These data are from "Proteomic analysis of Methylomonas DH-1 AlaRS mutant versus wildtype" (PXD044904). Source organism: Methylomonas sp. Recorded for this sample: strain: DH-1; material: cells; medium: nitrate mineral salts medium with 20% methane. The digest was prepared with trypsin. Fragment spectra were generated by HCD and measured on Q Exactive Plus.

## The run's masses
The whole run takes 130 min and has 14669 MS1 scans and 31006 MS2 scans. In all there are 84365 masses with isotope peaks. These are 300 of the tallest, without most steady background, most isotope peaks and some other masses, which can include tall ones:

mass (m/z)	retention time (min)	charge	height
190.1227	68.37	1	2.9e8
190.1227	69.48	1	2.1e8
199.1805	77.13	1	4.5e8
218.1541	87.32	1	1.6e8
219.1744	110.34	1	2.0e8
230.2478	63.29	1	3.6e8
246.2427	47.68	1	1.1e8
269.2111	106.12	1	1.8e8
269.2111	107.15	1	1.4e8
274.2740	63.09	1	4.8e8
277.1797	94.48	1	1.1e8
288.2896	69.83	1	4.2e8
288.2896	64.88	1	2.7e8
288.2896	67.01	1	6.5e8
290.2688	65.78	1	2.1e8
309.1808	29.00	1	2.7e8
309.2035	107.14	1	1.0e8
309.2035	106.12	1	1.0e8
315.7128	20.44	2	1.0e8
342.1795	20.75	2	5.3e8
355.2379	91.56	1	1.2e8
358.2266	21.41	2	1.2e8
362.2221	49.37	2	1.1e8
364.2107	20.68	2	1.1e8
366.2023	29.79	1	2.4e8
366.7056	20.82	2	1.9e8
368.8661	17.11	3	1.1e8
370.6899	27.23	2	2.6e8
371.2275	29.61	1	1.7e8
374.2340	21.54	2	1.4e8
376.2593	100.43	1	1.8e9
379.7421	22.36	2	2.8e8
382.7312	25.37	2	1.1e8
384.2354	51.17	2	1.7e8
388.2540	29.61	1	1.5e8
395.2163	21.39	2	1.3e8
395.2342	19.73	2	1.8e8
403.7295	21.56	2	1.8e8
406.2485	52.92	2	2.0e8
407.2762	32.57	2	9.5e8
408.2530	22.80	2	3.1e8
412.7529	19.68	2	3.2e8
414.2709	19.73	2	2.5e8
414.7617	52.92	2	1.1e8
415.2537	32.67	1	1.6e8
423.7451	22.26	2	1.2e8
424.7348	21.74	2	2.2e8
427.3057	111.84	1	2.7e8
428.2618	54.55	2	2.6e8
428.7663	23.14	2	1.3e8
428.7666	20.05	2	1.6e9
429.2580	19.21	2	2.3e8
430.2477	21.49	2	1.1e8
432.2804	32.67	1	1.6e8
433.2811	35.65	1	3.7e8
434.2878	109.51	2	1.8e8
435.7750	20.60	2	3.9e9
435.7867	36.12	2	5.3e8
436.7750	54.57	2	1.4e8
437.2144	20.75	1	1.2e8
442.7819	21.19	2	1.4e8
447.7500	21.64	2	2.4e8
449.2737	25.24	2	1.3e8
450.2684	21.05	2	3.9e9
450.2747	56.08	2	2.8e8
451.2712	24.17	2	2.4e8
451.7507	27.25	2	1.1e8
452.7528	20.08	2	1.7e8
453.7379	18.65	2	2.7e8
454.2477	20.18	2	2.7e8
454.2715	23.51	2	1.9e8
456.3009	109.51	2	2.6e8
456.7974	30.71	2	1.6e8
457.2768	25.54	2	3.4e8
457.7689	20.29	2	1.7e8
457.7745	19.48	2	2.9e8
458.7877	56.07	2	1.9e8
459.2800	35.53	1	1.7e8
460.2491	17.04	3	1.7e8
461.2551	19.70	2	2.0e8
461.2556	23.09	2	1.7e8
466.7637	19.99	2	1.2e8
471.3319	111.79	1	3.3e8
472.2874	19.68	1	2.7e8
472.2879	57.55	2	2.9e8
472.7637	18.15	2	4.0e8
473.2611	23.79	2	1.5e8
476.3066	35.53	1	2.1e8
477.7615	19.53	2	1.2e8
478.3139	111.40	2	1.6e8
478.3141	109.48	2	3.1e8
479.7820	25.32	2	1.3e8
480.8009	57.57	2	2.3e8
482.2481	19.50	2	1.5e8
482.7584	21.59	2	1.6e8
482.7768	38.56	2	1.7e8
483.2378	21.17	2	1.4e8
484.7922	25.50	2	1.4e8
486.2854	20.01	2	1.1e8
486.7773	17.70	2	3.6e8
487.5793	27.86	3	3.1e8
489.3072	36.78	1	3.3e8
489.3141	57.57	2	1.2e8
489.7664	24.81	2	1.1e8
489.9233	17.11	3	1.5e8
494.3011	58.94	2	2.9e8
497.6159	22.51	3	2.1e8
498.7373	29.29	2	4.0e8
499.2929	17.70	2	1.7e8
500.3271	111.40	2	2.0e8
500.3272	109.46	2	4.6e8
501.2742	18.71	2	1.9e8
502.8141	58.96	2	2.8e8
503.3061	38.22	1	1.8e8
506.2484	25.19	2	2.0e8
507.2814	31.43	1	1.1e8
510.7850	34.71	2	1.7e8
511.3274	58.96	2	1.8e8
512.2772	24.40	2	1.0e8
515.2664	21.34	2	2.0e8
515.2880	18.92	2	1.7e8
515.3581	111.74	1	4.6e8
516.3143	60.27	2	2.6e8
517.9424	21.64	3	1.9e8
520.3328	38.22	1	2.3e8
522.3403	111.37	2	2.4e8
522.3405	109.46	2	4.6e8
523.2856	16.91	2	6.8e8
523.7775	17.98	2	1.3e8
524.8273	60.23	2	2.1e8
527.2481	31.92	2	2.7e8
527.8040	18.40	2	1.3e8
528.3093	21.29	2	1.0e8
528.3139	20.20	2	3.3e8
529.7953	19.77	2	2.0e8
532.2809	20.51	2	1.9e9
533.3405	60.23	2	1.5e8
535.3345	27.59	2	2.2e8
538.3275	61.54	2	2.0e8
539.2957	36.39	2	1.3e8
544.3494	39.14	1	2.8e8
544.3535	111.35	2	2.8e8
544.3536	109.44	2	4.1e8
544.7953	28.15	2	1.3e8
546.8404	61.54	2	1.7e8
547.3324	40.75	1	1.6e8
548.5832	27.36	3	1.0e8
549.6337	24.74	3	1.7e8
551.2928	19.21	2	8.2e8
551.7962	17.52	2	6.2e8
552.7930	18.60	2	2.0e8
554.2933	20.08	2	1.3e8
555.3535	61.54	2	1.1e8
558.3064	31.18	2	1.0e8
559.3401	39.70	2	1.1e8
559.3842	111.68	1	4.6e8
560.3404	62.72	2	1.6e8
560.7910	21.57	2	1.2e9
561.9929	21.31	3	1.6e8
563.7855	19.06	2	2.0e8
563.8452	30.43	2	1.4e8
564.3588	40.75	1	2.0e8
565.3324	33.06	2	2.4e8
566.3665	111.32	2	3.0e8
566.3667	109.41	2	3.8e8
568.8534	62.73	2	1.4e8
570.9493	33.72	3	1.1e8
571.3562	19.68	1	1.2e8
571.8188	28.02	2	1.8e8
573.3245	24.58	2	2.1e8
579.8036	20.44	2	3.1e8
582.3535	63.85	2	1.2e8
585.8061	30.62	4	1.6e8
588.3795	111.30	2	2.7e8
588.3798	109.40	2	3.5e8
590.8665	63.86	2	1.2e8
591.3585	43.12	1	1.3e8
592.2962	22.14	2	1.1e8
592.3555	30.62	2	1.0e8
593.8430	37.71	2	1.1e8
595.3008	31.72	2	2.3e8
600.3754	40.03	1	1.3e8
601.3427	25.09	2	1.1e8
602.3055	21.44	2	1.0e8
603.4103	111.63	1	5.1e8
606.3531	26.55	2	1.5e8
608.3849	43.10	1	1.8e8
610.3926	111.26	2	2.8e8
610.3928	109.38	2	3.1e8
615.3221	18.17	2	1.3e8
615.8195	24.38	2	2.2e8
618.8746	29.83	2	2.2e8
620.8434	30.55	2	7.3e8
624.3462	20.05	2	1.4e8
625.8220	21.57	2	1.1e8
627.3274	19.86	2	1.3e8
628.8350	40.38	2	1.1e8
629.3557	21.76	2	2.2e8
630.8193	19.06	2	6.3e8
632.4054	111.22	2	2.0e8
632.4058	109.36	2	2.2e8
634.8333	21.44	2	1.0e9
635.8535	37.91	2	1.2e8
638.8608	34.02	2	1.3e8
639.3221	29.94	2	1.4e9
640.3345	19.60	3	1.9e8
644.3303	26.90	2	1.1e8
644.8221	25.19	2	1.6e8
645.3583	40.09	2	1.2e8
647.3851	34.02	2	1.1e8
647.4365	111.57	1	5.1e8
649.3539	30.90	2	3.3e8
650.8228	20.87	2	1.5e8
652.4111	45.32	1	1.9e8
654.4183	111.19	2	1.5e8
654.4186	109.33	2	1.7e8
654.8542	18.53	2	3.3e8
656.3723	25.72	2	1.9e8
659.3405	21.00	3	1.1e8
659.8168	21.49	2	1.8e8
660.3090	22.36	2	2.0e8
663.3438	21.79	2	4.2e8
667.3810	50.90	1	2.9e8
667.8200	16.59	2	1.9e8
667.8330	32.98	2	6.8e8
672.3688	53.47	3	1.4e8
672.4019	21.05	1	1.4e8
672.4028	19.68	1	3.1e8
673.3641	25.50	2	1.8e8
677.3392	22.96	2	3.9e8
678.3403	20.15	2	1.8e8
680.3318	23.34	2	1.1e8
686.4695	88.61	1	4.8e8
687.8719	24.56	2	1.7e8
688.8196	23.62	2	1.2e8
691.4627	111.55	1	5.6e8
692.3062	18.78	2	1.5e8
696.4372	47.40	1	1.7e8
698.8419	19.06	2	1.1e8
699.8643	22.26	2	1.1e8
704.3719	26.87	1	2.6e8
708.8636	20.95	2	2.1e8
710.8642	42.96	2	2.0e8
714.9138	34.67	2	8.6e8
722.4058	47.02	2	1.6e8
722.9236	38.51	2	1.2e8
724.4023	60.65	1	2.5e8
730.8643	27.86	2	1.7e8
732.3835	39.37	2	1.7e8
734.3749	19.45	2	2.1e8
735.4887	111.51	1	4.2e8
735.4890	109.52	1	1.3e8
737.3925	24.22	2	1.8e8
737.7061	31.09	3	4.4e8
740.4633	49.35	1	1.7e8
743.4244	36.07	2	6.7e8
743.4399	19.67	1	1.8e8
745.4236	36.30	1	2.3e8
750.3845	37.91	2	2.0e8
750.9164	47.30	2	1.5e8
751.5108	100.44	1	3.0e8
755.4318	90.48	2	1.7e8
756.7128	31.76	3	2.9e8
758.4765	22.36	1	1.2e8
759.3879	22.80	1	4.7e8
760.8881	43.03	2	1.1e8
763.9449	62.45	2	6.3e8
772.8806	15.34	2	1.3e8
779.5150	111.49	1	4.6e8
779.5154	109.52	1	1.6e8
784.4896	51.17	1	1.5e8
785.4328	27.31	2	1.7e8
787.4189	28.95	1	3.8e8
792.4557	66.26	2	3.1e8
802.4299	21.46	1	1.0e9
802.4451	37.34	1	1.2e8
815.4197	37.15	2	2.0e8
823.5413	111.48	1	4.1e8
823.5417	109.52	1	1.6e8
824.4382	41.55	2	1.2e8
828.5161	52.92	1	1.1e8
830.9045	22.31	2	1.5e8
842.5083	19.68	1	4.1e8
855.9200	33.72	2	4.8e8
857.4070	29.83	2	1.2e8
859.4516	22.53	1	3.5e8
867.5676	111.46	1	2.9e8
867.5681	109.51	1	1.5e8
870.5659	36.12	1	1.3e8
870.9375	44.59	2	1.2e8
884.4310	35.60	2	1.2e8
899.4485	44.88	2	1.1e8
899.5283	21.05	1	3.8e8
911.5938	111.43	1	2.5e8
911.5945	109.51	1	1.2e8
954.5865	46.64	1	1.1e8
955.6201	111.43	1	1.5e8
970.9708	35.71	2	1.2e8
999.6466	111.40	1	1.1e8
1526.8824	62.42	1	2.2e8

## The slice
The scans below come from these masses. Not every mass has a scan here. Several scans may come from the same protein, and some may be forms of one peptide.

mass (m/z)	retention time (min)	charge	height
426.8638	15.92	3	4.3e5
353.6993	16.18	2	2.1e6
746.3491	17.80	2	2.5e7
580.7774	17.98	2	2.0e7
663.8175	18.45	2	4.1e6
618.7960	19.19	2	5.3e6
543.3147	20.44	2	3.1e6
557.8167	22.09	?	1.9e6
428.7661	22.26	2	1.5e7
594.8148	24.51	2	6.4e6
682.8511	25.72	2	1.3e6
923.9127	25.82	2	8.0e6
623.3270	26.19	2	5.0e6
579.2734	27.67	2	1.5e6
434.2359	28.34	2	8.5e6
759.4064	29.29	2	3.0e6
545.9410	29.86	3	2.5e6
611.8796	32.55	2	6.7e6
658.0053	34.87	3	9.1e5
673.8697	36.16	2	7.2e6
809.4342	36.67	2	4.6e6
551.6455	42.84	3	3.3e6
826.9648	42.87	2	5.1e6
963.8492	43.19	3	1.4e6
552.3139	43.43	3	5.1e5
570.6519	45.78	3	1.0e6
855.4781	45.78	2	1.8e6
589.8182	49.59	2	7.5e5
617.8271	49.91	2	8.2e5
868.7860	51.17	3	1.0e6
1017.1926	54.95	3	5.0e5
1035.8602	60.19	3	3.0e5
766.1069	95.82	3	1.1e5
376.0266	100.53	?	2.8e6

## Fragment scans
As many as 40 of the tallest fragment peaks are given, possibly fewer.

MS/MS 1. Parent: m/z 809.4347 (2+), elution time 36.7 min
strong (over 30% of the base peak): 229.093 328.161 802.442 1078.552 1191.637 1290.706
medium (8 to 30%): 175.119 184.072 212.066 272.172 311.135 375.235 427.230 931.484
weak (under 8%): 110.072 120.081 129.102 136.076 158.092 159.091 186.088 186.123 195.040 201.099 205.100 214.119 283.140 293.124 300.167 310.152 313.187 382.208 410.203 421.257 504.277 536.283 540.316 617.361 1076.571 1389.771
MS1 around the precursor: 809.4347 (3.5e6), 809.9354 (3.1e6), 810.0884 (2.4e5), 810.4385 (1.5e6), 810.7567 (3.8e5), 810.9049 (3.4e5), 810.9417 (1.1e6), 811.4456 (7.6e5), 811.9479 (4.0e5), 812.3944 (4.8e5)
Proposed peptide: NNVVIFEGQLESLR
P(correct): 99%
Protein: Translation initiation factor IF-2 (infB, A0A291IKU9, Methylomonas koyamae)
Identified fragments:
120.081  F immonium
158.092  y1-NH3
175.119  y1
186.088  int GQ
186.123  int NV-CO
201.099  a2
212.066  b2-NH3
214.119  int NV
229.093  b2
300.167  a3
310.152  b3-H2O
311.135  b3-NH3
313.187  int NVV
328.161  b3
375.235  y3
410.203  b4-NH3
427.230  b4
504.277  y4
540.316  b5
617.361  y5
802.442  y7
931.484  y8
1078.552  y9
1191.637  y10
1290.706  y11
1389.771  y12

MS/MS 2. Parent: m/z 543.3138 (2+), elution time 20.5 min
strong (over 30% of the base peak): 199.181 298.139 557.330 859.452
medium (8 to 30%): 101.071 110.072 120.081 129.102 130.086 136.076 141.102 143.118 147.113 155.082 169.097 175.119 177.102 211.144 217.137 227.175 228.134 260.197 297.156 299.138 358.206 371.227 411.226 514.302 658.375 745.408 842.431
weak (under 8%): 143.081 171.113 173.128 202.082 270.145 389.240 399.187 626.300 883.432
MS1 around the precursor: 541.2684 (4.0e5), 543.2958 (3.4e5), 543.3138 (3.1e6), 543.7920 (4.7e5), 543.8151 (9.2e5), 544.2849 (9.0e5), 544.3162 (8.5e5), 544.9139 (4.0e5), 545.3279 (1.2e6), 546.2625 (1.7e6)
Proposed peptide: LLNSTPAELK
P(correct): 99%
Protein: Diapolycopene oxygenase (A1356_10680, A0AA91I5M6, Methylomonas koyamae)
Identified fragments:
129.102  y1-H2O
130.086  y1-NH3
141.102  int PA-CO
147.113  y1
169.097  int PA
199.181  a2
202.082  int NS
227.175  b2
228.134  int LN
260.197  y2
270.145  int TPA
298.139  int PAE
371.227  y3-H2O
389.240  y3
399.187  int TPAE
411.226  b4-NH3
557.330  y5
658.375  y6
745.408  y7
842.431  y8-NH3
859.452  y8

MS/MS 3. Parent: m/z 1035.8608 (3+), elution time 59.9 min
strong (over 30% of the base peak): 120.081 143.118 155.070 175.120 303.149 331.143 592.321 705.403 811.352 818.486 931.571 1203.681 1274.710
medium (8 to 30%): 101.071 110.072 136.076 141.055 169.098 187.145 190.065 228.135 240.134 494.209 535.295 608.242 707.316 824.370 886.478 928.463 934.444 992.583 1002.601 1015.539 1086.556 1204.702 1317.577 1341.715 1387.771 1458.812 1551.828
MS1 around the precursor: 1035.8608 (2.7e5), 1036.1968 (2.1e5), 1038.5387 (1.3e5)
Proposed peptide: [+57.0215]-C[+57.0215]IYGGVGGINEGDANLALASNAILIGFNVR
P(correct): 40%
Not ruled out: something unlisted - 60%
Protein: Translation initiation factor IF-2 (infB, A0A291IKU9, Methylomonas koyamae), if the peptide is right
Identified fragments:
120.081  F immonium
136.076  Y immonium
175.120  y1
190.065  a1
228.135  int IN
303.149  a2
331.143  b2
494.209  b3
535.295  y4
592.321  y5
608.242  b5
705.403  y6
707.316  b6
818.486  y7
931.571  y8
934.444  b9
1002.601  y9
1086.556  y21 2+
1203.681  y11
1274.710  y12

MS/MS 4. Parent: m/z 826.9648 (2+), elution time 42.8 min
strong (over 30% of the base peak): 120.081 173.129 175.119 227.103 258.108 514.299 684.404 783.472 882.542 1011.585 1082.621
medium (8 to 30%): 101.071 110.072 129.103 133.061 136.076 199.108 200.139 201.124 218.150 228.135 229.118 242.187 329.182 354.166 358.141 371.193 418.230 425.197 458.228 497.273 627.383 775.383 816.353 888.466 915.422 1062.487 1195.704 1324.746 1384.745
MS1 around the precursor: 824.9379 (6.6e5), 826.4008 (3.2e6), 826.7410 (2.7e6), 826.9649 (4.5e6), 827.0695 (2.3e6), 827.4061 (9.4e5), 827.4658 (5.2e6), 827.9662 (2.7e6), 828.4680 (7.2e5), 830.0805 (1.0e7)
Proposed peptide: TVQELAEVVGIPLER
P(correct): 99%
Protein: Translation initiation factor IF-2 (infB, A0A291IKU9, Methylomonas koyamae)
Identified fragments:
101.071  Q immonium
173.129  a2
175.119  y1
200.139  int VQ-CO
201.124  b2
228.135  int VQ
229.118  int EV
258.108  int QE
329.182  b3
371.193  int QEL
458.228  b4
497.273  y4-NH3
514.299  y4
627.383  y5
684.404  y6
783.472  y7
882.542  y8
1011.585  y9
1082.621  y10
1195.704  y11
1324.746  y12
Further peaks fit a co-eluting peptide: ESYEVHAVFVPEMAIDLEAEAK/3 at m/z 826.40, with y2 218.150, y4 418.230, y7 775.383, b7 816.353, y8 888.466, b8 915.422, b9 1062.487

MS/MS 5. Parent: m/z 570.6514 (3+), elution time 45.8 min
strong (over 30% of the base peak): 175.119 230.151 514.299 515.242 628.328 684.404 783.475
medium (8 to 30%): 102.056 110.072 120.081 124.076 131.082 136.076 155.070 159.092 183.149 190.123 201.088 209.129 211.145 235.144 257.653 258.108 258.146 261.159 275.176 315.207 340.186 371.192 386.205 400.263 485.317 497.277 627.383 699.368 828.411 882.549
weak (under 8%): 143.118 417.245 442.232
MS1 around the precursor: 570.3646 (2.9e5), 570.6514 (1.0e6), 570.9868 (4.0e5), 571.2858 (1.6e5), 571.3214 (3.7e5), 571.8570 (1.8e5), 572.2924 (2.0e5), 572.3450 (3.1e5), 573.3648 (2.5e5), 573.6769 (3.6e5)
Compared with scan 4, this peptide measures about 57.02 Da heavier. The peaks in common include scan 4's y1, y4, y5, y6, y7 and y8. Moved by the same mass: scan 4's b2 to 258.146, b3 to 386.205, b4 to 515.242.
Proposed peptide: [+57.0215]-TVQELAEVVGIPLER
P(correct): 70%
Not ruled out: something unlisted - 30%
Protein: Translation initiation factor IF-2 (infB, A0A291IKU9, Methylomonas koyamae), if the peptide is right
Identified fragments:
102.056  E immonium
131.082  a1
175.119  y1
183.149  int IP-CO
201.088  int AE
209.129  y3 2+
211.145  int IP
230.151  a2
257.653  y4 2+
258.108  int QE
258.146  b2
340.186  int PLE
371.192  int QEL
386.205  b3
417.245  y3
442.232  int QELA
497.277  y4-NH3
514.299  y4
515.242  b4
627.383  y5
628.328  b5
684.404  y6
699.368  b6
783.475  y7
828.411  b7
882.549  y8

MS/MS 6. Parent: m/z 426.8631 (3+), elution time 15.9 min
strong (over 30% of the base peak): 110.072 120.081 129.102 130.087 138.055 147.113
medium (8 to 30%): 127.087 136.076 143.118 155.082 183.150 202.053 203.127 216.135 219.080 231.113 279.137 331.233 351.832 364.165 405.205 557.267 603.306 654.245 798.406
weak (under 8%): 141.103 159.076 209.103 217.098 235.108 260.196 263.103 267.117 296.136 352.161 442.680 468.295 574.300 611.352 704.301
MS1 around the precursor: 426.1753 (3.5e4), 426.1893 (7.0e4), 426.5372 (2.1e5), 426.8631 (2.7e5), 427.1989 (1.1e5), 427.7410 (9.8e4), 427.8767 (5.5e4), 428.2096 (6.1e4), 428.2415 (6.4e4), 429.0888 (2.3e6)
Proposed peptide: AM[+15.9949]FDENSHAIK
P(correct): 99%
Protein: Translation initiation factor IF-2 (infB, A0A291IKU9, Methylomonas koyamae)
Identified fragments:
110.072  H immonium
120.081  F immonium
129.102  y1-H2O
130.087  y1-NH3
147.113  y1
155.082  b2-CH4SO
219.080  b2
260.196  y2
296.136  int SHA
331.233  y3
468.295  y4
798.406  y7

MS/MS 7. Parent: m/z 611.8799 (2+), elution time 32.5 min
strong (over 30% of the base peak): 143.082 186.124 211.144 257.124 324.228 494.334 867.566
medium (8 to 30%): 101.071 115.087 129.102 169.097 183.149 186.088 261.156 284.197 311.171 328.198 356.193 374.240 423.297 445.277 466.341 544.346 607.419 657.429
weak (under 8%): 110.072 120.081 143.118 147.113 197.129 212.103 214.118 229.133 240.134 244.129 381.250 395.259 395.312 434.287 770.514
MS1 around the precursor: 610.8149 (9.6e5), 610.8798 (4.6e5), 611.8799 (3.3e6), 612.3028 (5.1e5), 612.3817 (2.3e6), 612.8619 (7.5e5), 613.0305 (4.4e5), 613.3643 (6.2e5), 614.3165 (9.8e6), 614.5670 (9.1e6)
Proposed peptide: AANVPIIVALNK
P(correct): 99%
Protein: Translation initiation factor IF-2 (infB, A0A291IKU9, Methylomonas koyamae)
Identified fragments:
115.087  a2
129.102  y1-H2O
143.082  b2
147.113  y1
183.149  int PI-CO
186.088  int AN
186.124  int NV-CO
197.129  int VP
211.144  int PI
214.118  int NV
244.129  y2-NH3
257.124  b3
261.156  y2
284.197  int IVA
311.171  int NVP
324.228  int PII
328.198  a4
356.193  b4
374.240  y3
423.297  int VPII
434.287  y8 2+
445.277  y4
494.334  int PIIVA
544.346  y5
607.419  int PIIVAL
657.429  y6
770.514  y7
867.566  y8

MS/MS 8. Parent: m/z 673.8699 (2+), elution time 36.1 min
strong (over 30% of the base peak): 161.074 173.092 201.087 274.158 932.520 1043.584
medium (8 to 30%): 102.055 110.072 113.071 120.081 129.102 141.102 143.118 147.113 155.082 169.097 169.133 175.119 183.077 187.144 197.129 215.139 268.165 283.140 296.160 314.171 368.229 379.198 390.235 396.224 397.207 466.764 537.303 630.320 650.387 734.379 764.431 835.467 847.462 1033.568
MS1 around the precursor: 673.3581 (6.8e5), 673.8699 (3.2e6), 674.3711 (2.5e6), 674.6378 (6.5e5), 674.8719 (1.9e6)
Proposed peptide: EALTPANLFSGVK
P(correct): 99%
Protein: Uncharacterized protein (A1507_12835, A0A177NCD7, Methylomonas koyamae)
Identified fragments:
102.055  a1
120.081  F immonium
129.102  y1-H2O
141.102  int PA-CO
147.113  y1
169.097  int PA
173.092  a2
183.077  b2-H2O
187.144  int LT-CO
197.129  int LT-H2O
201.087  b2
215.139  int LT
283.140  int PAN
296.160  b3-H2O
314.171  b3
390.235  y4
396.224  int PANL
397.207  b4-H2O
466.764  y9 2+
537.303  y5
650.387  y6
764.431  y7
835.467  y8
932.520  y9
1033.568  y10

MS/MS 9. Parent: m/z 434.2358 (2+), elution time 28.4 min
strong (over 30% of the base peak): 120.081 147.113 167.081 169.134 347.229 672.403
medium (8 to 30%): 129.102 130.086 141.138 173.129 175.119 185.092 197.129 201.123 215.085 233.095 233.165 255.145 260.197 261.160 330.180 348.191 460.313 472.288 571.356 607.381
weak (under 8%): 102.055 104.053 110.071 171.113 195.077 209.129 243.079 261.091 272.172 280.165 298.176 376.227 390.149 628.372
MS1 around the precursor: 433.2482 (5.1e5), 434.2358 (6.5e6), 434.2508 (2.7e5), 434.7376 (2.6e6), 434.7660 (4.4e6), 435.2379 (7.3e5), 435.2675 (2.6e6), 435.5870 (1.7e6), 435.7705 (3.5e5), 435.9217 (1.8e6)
Proposed peptide: EMFISIK
P(correct): 90%
Protein: Uncharacterized protein (A1507_12835, A0A177NCD7, Methylomonas koyamae)
Identified fragments:
102.055  a1
104.053  M immonium
120.081  F immonium
129.102  y1-H2O
130.086  y1-NH3
147.113  y1
173.129  int IS-CO
201.123  int IS
233.095  a2
233.165  int FI-CO
243.079  b2-H2O
260.197  y2
261.091  b2
261.160  int FI
330.180  int FIS-H2O
347.229  y3
348.191  int FIS
390.149  b3-H2O
460.313  y4
607.381  y5

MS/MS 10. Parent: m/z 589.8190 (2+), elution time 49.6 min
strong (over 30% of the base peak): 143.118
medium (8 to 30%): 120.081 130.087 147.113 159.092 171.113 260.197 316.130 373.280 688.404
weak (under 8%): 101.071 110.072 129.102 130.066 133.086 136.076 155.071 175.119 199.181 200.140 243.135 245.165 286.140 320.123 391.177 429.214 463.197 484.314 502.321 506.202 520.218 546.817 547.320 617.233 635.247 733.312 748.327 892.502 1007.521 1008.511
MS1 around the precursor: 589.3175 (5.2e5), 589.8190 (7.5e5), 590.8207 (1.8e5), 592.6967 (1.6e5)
Proposed peptide: GLDGFWELLK with an M+1 precursor
P(correct): 99%
Protein: Diapolycopene oxygenase (A1356_10680, A0AA91I5M6, Methylomonas koyamae)
Identified fragments:
120.081  F immonium
129.102  y1-H2O
130.087  y1-NH3
143.118  a2
147.113  y1
159.092  W immonium
171.113  b2
243.135  int EL
260.197  y2
286.140  b3
316.130  int WE
320.123  int DGF
373.280  y3
391.177  int GFW
429.214  int WEL
463.197  int FWE
484.314  y4-H2O
502.321  y4
506.202  int DGFW
520.218  int GFWE
688.404  y5
892.502  y7
1007.521  y8

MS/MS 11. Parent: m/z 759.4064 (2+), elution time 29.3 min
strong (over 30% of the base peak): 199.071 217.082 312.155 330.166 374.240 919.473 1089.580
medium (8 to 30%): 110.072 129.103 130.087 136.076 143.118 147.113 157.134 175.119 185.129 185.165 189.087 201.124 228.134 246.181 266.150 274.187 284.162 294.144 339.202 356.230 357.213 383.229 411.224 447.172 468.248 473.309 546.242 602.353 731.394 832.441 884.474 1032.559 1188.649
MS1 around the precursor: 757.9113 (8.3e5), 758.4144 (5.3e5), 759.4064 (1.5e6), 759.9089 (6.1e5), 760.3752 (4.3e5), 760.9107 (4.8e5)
Proposed peptide: ESLVGLSTEEVQVK
P(correct): 99%
Protein: Translation initiation factor IF-2 (infB, A0A291IKU9, Methylomonas koyamae)
Identified fragments:
129.103  y1-H2O
130.087  y1-NH3
147.113  y1
189.087  a2
199.071  b2-H2O
201.124  int SL
217.082  b2
228.134  int VQ
246.181  y2
312.155  b3-H2O
330.166  b3
356.230  y3-H2O
357.213  y3-NH3
374.240  y3
411.224  b4-H2O
447.172  int STEE
468.248  b5-H2O
473.309  y4
602.353  y5
731.394  y6
832.441  y7
919.473  y8
1032.559  y9
1089.580  y10
1188.649  y11

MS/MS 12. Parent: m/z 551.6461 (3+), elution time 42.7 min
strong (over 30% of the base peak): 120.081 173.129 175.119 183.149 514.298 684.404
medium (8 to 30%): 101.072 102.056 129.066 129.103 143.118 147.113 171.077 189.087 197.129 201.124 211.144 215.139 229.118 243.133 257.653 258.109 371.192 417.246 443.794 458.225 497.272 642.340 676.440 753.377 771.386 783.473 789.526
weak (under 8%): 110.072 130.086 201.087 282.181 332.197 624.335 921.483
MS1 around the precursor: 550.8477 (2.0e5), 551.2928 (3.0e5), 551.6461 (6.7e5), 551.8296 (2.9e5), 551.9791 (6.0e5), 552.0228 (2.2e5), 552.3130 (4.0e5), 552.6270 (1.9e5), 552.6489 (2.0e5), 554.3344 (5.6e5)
The same neutral mass as scan 4, in a different charge state and at about the same time. The peaks in common include that scan's b2, b4, y1, y4, y6 and y7.
Proposed peptide: TVQELAEVVGIPLER
P(correct): 99%
Protein: Translation initiation factor IF-2 (infB, A0A291IKU9, Methylomonas koyamae)
Identified fragments:
101.072  Q immonium
102.056  E immonium
173.129  a2
175.119  y1
183.149  int IP-CO
201.087  int AE
201.124  b2
211.144  int IP
215.139  int EL-CO
229.118  int EV
243.133  int EL
257.653  y4 2+
258.109  int QE
371.192  int QEL
417.246  y3
458.225  b4
497.272  y4-NH3
514.298  y4
624.335  b6-H2O
642.340  b6
684.404  y6
753.377  b7-H2O
771.386  b7
783.473  y7

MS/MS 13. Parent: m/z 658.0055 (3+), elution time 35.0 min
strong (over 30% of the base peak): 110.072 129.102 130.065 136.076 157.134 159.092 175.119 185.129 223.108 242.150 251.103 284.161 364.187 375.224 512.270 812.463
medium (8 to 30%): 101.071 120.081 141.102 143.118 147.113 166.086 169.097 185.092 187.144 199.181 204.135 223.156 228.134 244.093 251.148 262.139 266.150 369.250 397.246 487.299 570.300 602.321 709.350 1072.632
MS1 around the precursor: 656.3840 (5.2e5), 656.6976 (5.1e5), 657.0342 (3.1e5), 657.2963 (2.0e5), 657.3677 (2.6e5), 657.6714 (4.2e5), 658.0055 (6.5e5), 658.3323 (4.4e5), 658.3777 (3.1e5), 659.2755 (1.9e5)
Proposed peptide: HIVTEEYWTPLDIQAR with an M+1 precursor
P(correct): 85%
Not ruled out: something unlisted - 15%
Protein: Diapolycopene oxygenase (A1356_10680, A0AA91I5M6, Methylomonas koyamae)
Identified fragments:
101.071  Q immonium
110.072  H immonium
136.076  Y immonium
159.092  W immonium
175.119  y1
223.156  a2
251.148  b2
487.299  y4
602.321  y5
709.350  b6
812.463  y7

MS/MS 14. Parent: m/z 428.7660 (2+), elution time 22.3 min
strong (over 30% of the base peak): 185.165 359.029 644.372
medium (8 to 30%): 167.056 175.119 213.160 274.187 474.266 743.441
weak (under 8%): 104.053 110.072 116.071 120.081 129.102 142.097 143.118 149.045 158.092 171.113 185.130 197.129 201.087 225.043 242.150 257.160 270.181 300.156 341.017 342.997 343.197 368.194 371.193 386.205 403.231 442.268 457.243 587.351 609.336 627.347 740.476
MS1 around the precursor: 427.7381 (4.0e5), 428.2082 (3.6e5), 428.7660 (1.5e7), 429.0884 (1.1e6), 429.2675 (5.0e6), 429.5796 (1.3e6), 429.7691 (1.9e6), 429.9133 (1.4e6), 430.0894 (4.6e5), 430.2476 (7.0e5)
Proposed peptide: IVGLAEVR
P(correct): 99%
Protein: Translation initiation factor IF-2 (infB, A0A291IKU9, Methylomonas koyamae)
Identified fragments:
143.118  int GL-CO
158.092  y1-NH3
171.113  int GL
175.119  y1
185.130  int LA
185.165  a2
201.087  int AE
213.160  b2
242.150  int GLA
257.160  y2-NH3
270.181  b3
274.187  y2
300.156  int AEV
371.193  int GLAE
386.205  y3-NH3
403.231  y3
457.243  y4-NH3
474.266  y4
587.351  y5
627.347  y6-NH3
644.372  y6
743.441  y7

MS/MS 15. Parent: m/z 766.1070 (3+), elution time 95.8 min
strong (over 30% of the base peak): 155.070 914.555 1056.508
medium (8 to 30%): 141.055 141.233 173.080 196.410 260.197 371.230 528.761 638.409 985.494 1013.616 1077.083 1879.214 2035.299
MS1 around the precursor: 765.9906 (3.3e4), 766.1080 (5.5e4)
Proposed peptide: TGAGIDDLIEALIVLAEVLELK with an M+1 precursor
P(correct): 60%
Not ruled out: something unlisted - 40%
Protein: Translation initiation factor IF-2 (infB, A0A291IKU9, Methylomonas koyamae), if the peptide is right
Identified fragments:
260.197  y2
371.230  y3-H2O
914.555  y8
985.494  b10
1013.616  y9
1056.508  b11

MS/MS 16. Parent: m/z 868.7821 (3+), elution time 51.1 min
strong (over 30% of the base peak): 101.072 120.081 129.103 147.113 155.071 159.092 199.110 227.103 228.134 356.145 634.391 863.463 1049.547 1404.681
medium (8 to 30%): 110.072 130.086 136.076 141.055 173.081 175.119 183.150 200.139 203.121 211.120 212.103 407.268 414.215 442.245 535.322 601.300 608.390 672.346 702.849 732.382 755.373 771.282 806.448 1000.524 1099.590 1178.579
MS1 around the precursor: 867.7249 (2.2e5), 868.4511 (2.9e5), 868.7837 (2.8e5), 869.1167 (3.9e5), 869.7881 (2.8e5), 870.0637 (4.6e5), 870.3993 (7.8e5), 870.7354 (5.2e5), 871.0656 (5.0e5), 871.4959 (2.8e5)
Proposed peptide: VMQELATLNVVPEEWGGDVQFLK with an M+2 precursor
P(correct): 99%
Protein: Translation initiation factor IF-2 (infB, A0A291IKU9, Methylomonas koyamae)
Identified fragments:
101.072  Q immonium
120.081  F immonium
129.103  y1-H2O
130.086  y1-NH3
147.113  y1
159.092  W immonium
199.110  int PE-CO
200.139  int LN-CO
203.121  a2
227.103  int PE
228.134  int LN
356.145  int PEE
407.268  y3
535.322  y4
601.300  b5
634.391  y5
672.346  b6
702.849  y12 2+
732.382  y6-NH3
755.373  b7-H2O
806.448  y7
863.463  y8
1000.524  b9
1049.547  y9
1099.590  b10
1178.579  y10
1404.681  y12

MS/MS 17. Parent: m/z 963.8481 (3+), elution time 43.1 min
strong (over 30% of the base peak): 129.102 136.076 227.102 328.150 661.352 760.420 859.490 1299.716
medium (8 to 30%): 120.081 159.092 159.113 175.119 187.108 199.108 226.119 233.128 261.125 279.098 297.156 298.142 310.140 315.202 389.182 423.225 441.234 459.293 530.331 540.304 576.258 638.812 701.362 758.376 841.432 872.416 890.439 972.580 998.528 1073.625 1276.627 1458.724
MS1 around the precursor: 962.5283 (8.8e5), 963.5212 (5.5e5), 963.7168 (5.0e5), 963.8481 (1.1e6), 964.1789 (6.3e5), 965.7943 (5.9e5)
Proposed peptide: FEKPQAPTVYDVTIPETIVVSDLAQK with an M+1 precursor
P(correct): 90%
Protein: Translation initiation factor IF-2 (infB, A0A291IKU9, Methylomonas koyamae)
Identified fragments:
120.081  F immonium
129.102  y1-H2O
136.076  Y immonium
159.113  int VS-CO
187.108  int VS
199.108  int PT
226.119  int PQ
227.102  int PE
279.098  int YD
297.156  int PQA
310.140  int PET-H2O
328.150  int PET
441.234  b8-H2O 2+
459.293  y4
540.304  int PETIV
638.812  b11 2+
661.352  y6
701.362  b6
760.420  y7
859.490  y8
972.580  y9
998.528  b9
1073.625  y10
1276.627  b11
1299.716  y12
1458.724  b13-H2O

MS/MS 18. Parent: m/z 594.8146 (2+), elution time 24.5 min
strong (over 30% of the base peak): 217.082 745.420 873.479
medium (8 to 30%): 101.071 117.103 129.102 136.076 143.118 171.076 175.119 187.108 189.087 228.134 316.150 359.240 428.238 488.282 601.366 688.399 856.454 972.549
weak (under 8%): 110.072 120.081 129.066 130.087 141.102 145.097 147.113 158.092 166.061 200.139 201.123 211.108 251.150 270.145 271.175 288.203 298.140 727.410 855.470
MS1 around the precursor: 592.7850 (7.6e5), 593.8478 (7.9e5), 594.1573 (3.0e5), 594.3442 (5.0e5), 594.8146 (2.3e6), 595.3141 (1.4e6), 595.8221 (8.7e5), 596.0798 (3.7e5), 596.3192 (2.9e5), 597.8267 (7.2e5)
Proposed peptide: TDVQGSLEALR
P(correct): 99%
Protein: Translation initiation factor IF-2 (infB, A0A291IKU9, Methylomonas koyamae)
Identified fragments:
101.071  Q immonium
158.092  y1-NH3
175.119  y1
189.087  a2
200.139  int VQ-CO
201.123  int SL
217.082  b2
228.134  int VQ
271.175  y2-NH3
288.203  y2
298.140  b3-H2O
316.150  b3
359.240  y3
428.238  y8-H2O 2+
488.282  y4
601.366  y5
688.399  y6
727.410  y7-H2O
745.420  y7
855.470  y8-H2O
856.454  y8-NH3
873.479  y8
972.549  y9

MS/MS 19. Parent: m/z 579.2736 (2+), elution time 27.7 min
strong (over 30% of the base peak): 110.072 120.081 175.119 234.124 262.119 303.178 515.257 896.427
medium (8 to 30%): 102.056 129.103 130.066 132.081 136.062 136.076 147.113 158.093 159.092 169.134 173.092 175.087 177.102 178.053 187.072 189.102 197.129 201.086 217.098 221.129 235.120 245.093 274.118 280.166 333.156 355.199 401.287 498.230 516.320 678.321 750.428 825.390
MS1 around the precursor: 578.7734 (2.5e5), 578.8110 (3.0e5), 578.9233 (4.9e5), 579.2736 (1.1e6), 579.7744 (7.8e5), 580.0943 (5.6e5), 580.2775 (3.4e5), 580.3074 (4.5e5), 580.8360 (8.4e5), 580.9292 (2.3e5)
Proposed peptide: NFAFYPDGAR
P(correct): 95%
Protein: Methyltransferase type 11 (A1356_12185, A0AA91DCI3, Methylomonas koyamae)
Identified fragments:
120.081  F immonium
136.076  Y immonium
158.093  y1-NH3
175.119  y1
234.124  a2
245.093  b2-NH3
262.119  b2
303.178  y3
333.156  b3
498.230  y5-NH3
515.257  y5
678.321  y6
825.390  y7
896.427  y8

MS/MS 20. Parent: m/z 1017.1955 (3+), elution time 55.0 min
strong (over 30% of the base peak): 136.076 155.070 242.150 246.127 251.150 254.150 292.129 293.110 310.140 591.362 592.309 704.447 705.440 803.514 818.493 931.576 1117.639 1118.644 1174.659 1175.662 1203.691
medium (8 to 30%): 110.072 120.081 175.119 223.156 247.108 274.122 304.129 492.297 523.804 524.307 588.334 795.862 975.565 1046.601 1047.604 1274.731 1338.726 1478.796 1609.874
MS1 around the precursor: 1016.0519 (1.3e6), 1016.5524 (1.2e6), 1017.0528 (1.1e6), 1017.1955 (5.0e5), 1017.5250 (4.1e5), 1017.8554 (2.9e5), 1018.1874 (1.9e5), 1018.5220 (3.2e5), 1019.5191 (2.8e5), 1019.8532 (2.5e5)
Proposed peptide: C[+57.0215]IYGGVGGINEGDANLALASNAILIGFNVR with an M+1 precursor
P(correct): 60%
Not ruled out: something unlisted - 40%
Protein: Translation initiation factor IF-2 (infB, A0A291IKU9, Methylomonas koyamae), if the peptide is right
Identified fragments:
120.081  F immonium
136.076  Y immonium
175.119  y1
246.127  a2
274.122  b2
818.493  y7
931.576  y8
1203.691  y11
1274.731  y12

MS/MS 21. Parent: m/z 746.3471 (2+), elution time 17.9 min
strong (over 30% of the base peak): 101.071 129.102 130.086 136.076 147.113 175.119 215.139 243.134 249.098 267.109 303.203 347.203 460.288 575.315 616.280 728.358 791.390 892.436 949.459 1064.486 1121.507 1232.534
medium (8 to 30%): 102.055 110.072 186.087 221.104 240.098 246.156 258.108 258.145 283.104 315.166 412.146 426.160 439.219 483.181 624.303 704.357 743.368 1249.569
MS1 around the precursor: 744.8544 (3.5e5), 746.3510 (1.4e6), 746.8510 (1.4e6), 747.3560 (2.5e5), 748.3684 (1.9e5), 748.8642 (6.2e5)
Proposed peptide: EHC[+57.0215]QSLINAYEK
P(correct): 85%
Not ruled out: something unlisted - 15%
Protein: Lipoprotein (A1353_08055, A0A177MMX9, Methylomonas methanica)
Identified fragments:
101.071  Q immonium
102.055  a1
110.072  H immonium
129.102  y1-H2O
130.086  y1-NH3
136.076  Y immonium
147.113  y1
249.098  b2-H2O
258.145  y2-H2O
267.109  b2
439.219  y3
624.303  y5

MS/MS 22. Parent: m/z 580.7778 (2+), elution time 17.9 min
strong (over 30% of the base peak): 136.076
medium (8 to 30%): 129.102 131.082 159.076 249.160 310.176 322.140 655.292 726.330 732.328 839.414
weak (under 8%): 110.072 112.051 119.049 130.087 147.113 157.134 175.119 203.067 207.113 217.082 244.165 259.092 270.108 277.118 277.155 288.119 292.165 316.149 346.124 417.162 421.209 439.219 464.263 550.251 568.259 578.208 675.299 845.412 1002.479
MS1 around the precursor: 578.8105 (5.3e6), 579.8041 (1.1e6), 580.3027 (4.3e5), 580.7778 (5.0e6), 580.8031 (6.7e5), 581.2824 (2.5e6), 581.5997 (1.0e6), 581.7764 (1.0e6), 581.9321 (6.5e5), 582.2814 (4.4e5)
Proposed peptide: SDLLGNEEQR
P(correct): 70%
Not ruled out: something unlisted - 30%
Protein: Translation initiation factor IF-2 (infB, A0A291IKU9, Methylomonas koyamae), if the peptide is right
Identified fragments:
175.119  y1
203.067  b2
316.149  b3
732.328  y6
845.412  y7

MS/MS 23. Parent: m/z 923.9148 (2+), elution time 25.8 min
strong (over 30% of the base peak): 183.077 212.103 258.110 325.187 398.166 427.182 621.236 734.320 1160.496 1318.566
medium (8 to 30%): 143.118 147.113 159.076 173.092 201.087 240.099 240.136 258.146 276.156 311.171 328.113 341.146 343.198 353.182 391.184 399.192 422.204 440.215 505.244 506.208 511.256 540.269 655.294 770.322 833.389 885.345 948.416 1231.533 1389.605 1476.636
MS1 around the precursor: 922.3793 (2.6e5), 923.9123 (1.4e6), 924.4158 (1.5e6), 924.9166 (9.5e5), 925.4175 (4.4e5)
Proposed peptide: EAGLSASAPDDVIDDDEK
P(correct): 99%
Protein: Translation initiation factor IF-2 (infB, A0A291IKU9, Methylomonas koyamae)
Identified fragments:
147.113  y1
159.076  int SA
173.092  a2
183.077  b2-H2O
201.087  b2
240.099  b3-H2O
258.110  b3
258.146  y2-H2O
276.156  y2
328.113  int PDD
353.182  b4-H2O
391.184  y3
427.182  int PDDV
440.215  b5-H2O
506.208  y4
511.256  b6-H2O
540.269  int PDDVI
621.236  y5
655.294  int PDDVID
734.320  y6
833.389  y7
948.416  y8
1160.496  y10
1231.533  y11
1318.566  y12
1389.605  y13
1476.636  y14

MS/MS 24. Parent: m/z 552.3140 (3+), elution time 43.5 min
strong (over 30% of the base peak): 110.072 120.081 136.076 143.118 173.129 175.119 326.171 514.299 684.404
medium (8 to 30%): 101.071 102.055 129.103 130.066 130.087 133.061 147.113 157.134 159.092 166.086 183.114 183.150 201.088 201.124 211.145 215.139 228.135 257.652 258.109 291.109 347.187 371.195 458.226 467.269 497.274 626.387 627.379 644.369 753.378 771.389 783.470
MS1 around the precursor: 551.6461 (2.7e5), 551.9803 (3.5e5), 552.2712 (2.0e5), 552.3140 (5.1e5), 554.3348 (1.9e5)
Proposed peptide: TVQELAEVVGIPLER with an M+2 precursor
P(correct): 99%
Protein: Translation initiation factor IF-2 (infB, A0A291IKU9, Methylomonas koyamae)
Identified fragments:
101.071  Q immonium
102.055  E immonium
173.129  a2
175.119  y1
183.114  b2-H2O
201.124  b2
257.652  y4 2+
371.195  int QEL
458.226  b4
497.274  y4-NH3
514.299  y4
627.379  y5
684.404  y6
753.378  b7-H2O
771.389  b7
783.470  y7

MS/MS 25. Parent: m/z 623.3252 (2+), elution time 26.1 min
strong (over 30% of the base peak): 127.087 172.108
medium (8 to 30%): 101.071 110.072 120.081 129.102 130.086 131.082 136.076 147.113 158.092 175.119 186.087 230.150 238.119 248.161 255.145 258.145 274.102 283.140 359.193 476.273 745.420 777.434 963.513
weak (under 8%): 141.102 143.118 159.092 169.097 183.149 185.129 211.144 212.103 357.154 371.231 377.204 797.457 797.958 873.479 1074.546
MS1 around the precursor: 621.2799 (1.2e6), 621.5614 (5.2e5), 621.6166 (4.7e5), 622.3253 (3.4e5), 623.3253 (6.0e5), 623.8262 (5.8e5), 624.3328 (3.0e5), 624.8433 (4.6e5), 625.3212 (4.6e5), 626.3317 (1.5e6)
Proposed peptide: [+57.0215]-TDVQGSLEALR
P(correct): 30%
Not ruled out: TD[+57.0215]VQGSLEALR - 5%; something unlisted - 65%
Same sequence; the site is what is uncertain.
Protein: Translation initiation factor IF-2 (infB, A0A291IKU9, Methylomonas koyamae), if the peptide is right
Identified fragments under the best match:
101.071  Q immonium
131.082  a1
158.092  y1-NH3
175.119  y1
274.102  b2
745.420  y7
873.479  y8

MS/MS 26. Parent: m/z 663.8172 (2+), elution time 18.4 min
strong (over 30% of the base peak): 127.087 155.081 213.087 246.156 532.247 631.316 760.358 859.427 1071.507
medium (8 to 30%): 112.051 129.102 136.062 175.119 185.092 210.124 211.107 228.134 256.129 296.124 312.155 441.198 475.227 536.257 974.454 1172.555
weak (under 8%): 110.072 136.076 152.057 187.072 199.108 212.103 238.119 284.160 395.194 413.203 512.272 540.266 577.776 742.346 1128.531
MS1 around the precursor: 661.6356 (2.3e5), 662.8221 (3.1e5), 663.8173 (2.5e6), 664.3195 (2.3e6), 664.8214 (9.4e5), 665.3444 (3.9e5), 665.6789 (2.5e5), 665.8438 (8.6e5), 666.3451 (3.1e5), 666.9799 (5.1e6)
Proposed peptide: GPTPDVEVGGGDAR
P(correct): 99%
Protein: Translation initiation factor IF-2 (infB, A0A291IKU9, Methylomonas koyamae)
Identified fragments:
127.087  a2
155.081  b2
175.119  y1
185.092  int PD-CO
187.072  int DA
199.108  int PT
213.087  int PD
228.134  a3
238.119  b3-H2O
246.156  y2
256.129  b3
312.155  int PDV
413.203  int TPDV
441.198  int PDVE
475.227  y5
532.247  y6
536.257  y11 2+
540.266  int PDVEV
577.776  y12-H2O 2+
631.316  y7
742.346  y8-H2O
760.358  y8
859.427  y9
974.454  y10
1071.507  y11
1172.555  y12

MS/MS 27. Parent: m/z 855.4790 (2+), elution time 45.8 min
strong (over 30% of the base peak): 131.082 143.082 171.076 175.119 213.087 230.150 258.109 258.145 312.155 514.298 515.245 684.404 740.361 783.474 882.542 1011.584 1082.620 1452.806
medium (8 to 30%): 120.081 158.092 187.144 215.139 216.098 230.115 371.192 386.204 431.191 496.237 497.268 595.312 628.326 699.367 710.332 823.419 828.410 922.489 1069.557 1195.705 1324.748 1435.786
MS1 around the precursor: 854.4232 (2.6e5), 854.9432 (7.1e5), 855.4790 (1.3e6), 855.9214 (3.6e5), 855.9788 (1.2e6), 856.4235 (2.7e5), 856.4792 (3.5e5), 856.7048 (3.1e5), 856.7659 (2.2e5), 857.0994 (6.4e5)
Against scan 12, the neutral mass is about 57.03 Da heavier. Shared peaks include scan 12's y1, y4, y6 and y7. Shifted by that mass: scan 12's b2 to 258.145, b4 to 515.245, b6 to 699.367, b7 to 828.410.
Proposed peptide: [+57.0215]-TVQELAEVVGIPLER
P(correct): 60%
Not ruled out: something unlisted - 40%
Protein: Translation initiation factor IF-2 (infB, A0A291IKU9, Methylomonas koyamae), if the peptide is right
Identified fragments:
131.082  a1
158.092  y1-NH3
175.119  y1
230.115  int QE-CO
230.150  a2
258.109  int QE
258.145  b2
371.192  int QEL
386.204  b3
497.268  y4-NH3
514.298  y4
515.245  b4
628.326  b5
684.404  y6
699.367  b6
783.474  y7
828.410  b7
882.542  y8
1011.584  y9
1082.620  y10
1195.705  y11
1324.748  y12
1435.786  y13-NH3
1452.806  y13

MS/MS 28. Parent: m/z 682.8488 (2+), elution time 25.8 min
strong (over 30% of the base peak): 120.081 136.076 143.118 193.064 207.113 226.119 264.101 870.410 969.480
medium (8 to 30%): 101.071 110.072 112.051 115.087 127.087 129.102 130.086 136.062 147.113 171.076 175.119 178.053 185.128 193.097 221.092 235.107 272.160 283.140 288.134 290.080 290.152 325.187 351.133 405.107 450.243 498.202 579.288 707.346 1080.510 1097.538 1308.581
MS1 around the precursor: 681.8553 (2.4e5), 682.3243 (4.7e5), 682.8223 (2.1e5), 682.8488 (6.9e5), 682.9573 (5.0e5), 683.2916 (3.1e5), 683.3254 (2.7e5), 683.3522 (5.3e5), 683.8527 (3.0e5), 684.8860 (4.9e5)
Proposed peptide: LGPQVYQEFQR
P(correct): 99%
Protein: Diapolycopene oxygenase (A1356_10680, A0AA91I5M6, Methylomonas koyamae)
Identified fragments:
101.071  Q immonium
120.081  F immonium
136.076  Y immonium
143.118  a2
175.119  y1
226.119  int PQ
283.140  int GPQ
325.187  int PQV
450.243  y3
579.288  y4
707.346  y5
870.410  y6
969.480  y7
1080.510  y8-NH3
1097.538  y8

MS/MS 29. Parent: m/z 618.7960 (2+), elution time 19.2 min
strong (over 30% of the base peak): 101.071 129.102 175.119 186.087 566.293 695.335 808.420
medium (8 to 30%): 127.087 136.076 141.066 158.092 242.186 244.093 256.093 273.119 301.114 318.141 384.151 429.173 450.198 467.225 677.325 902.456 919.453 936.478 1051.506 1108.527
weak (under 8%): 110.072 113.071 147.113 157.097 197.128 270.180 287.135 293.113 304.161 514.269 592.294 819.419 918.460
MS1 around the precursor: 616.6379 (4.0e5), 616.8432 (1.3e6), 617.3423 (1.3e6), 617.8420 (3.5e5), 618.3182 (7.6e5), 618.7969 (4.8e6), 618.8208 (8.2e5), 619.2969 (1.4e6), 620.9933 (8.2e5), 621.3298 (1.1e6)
Proposed peptide: [+57.0215]-AGDQIEVYER
P(correct): 90%
Protein: Translation initiation factor IF-2 (infB, A0A291IKU9, Methylomonas koyamae)
Identified fragments:
101.071  a1
136.076  Y immonium
158.092  a2
175.119  y1
186.087  b2
244.093  int DQ
273.119  a3
287.135  y2-NH3
293.113  int YE
301.114  b3
304.161  y2
429.173  b4
450.198  y3-NH3
467.225  y3
566.293  y4
677.325  y5-H2O
695.335  y5
808.420  y6
918.460  y7-H2O
919.453  y7-NH3
936.478  y7
1051.506  y8
1108.527  y9

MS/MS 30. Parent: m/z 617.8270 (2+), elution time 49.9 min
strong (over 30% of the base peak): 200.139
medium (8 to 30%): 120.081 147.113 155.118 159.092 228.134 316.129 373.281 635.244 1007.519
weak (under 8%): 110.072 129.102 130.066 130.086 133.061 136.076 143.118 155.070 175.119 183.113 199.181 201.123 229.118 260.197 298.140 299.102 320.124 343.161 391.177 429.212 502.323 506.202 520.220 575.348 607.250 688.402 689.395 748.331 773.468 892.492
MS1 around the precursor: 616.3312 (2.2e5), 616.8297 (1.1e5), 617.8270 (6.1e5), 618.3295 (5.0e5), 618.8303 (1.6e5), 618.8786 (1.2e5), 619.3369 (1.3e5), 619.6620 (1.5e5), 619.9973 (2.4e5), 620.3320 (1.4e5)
Proposed peptide: [+57.0215]-GLDGFWELLK
P(correct): 70%
Not ruled out: something unlisted - 30%
Protein: Diapolycopene oxygenase (A1356_10680, A0AA91I5M6, Methylomonas koyamae), if the peptide is right
Identified fragments:
120.081  F immonium
129.102  y1-H2O
130.086  y1-NH3
147.113  y1
159.092  W immonium
200.139  a2
201.123  int LD-CO
228.134  b2
229.118  int LD
260.197  y2
316.129  int WE
320.124  int DGF
343.161  b3
373.281  y3
391.177  int GFW
429.212  int WEL
502.323  y4
506.202  int DGFW
520.220  int GFWE
688.402  y5
892.492  y7
1007.519  y8

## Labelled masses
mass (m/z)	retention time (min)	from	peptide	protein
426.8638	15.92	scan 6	AM[+15.9949]FDENSHAIK	infB
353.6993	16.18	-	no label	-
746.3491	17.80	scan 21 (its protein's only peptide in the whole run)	EHC[+57.0215]QSLINAYEK	Lipoprotein (A0A177MMX9) (rests on one peptide)
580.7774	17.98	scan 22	SDLLGNEEQR (uncertain)	infB, if the peptide is right
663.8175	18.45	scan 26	GPTPDVEVGGGDAR	infB
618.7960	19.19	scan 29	[+57.0215]-AGDQIEVYER	infB
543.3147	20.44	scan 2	LLNSTPAELK	Diapolycopene oxygenase (A0AA91I5M6)
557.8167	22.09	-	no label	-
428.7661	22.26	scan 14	IVGLAEVR	infB
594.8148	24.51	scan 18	TDVQGSLEALR	infB
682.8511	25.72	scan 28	LGPQVYQEFQR	Diapolycopene oxygenase (A0AA91I5M6)
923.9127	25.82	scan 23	EAGLSASAPDDVIDDDEK	infB
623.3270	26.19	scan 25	[+57.0215]-TDVQGSLEALR (only a guess)	infB, if the peptide is right
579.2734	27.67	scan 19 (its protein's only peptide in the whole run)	NFAFYPDGAR	Methyltransferase type 11 (A0AA91DCI3) (rests on one peptide)
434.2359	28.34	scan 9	EMFISIK	Uncharacterized protein (A0A177NCD7)
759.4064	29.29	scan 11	ESLVGLSTEEVQVK	infB
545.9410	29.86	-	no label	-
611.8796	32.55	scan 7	AANVPIIVALNK	infB
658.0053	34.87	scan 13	HIVTEEYWTPLDIQAR with an M+1 precursor	Diapolycopene oxygenase (A0AA91I5M6)
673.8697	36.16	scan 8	EALTPANLFSGVK	Uncharacterized protein (A0A177NCD7)
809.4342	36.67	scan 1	NNVVIFEGQLESLR	infB
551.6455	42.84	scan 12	TVQELAEVVGIPLER	infB
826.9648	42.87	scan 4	TVQELAEVVGIPLER	infB
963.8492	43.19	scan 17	FEKPQAPTVYDVTIPETIVVSDLAQK with an M+1 precursor	infB
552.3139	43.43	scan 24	TVQELAEVVGIPLER with an M+2 precursor	infB
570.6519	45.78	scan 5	[+57.0215]-TVQELAEVVGIPLER (uncertain)	infB, if the peptide is right
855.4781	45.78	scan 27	[+57.0215]-TVQELAEVVGIPLER (uncertain)	infB, if the peptide is right
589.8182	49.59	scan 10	GLDGFWELLK with an M+1 precursor	Diapolycopene oxygenase (A0AA91I5M6)
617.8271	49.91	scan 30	[+57.0215]-GLDGFWELLK (uncertain)	Diapolycopene oxygenase (A0AA91I5M6), if the peptide is right
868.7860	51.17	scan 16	VMQELATLNVVPEEWGGDVQFLK with an M+2 precursor	infB
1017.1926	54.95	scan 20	C[+57.0215]IYGGVGGINEGDANLALASNAILIGFNVR with an M+1 precursor (uncertain)	infB, if the peptide is right
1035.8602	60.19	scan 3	[+57.0215]-C[+57.0215]IYGGVGGINEGDANLALASNAILIGFNVR (only a guess)	infB, if the peptide is right
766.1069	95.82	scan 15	TGAGIDDLIEALIVLAEVLELK with an M+1 precursor (uncertain)	infB, if the peptide is right
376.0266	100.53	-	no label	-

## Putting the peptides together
- Scans 1, 4, 6, 7, 11, 12, 14, 16, 17, 18, 23, 24, 26 and 29: 12 peptides of Translation initiation factor IF-2 (infB, A0A291IKU9, Methylomonas koyamae). These scans cover residues 5-19, 26-43, 242-255, 284-309, 476-487, 498-520, 596-606, 683-707, 782-789, 821-834 and 861-870 of its 877 residues. Scans 3, 5, 15, 20, 22, 25 and 27 may belong here too.
- Scans 2, 10, 13 and 28: 4 peptides of Diapolycopene oxygenase (A1356_10680, A0AA91I5M6, Methylomonas koyamae). These scans cover residues 119-129, 149-158, 291-300 and 417-432 of its 498 residues. Scan 30 may belong here too.
- Scans 8 and 9: 2 peptides of Uncharacterized protein (A1507_12835, A0A177NCD7, Methylomonas koyamae). These scans cover residues 112-131 of its 140 residues.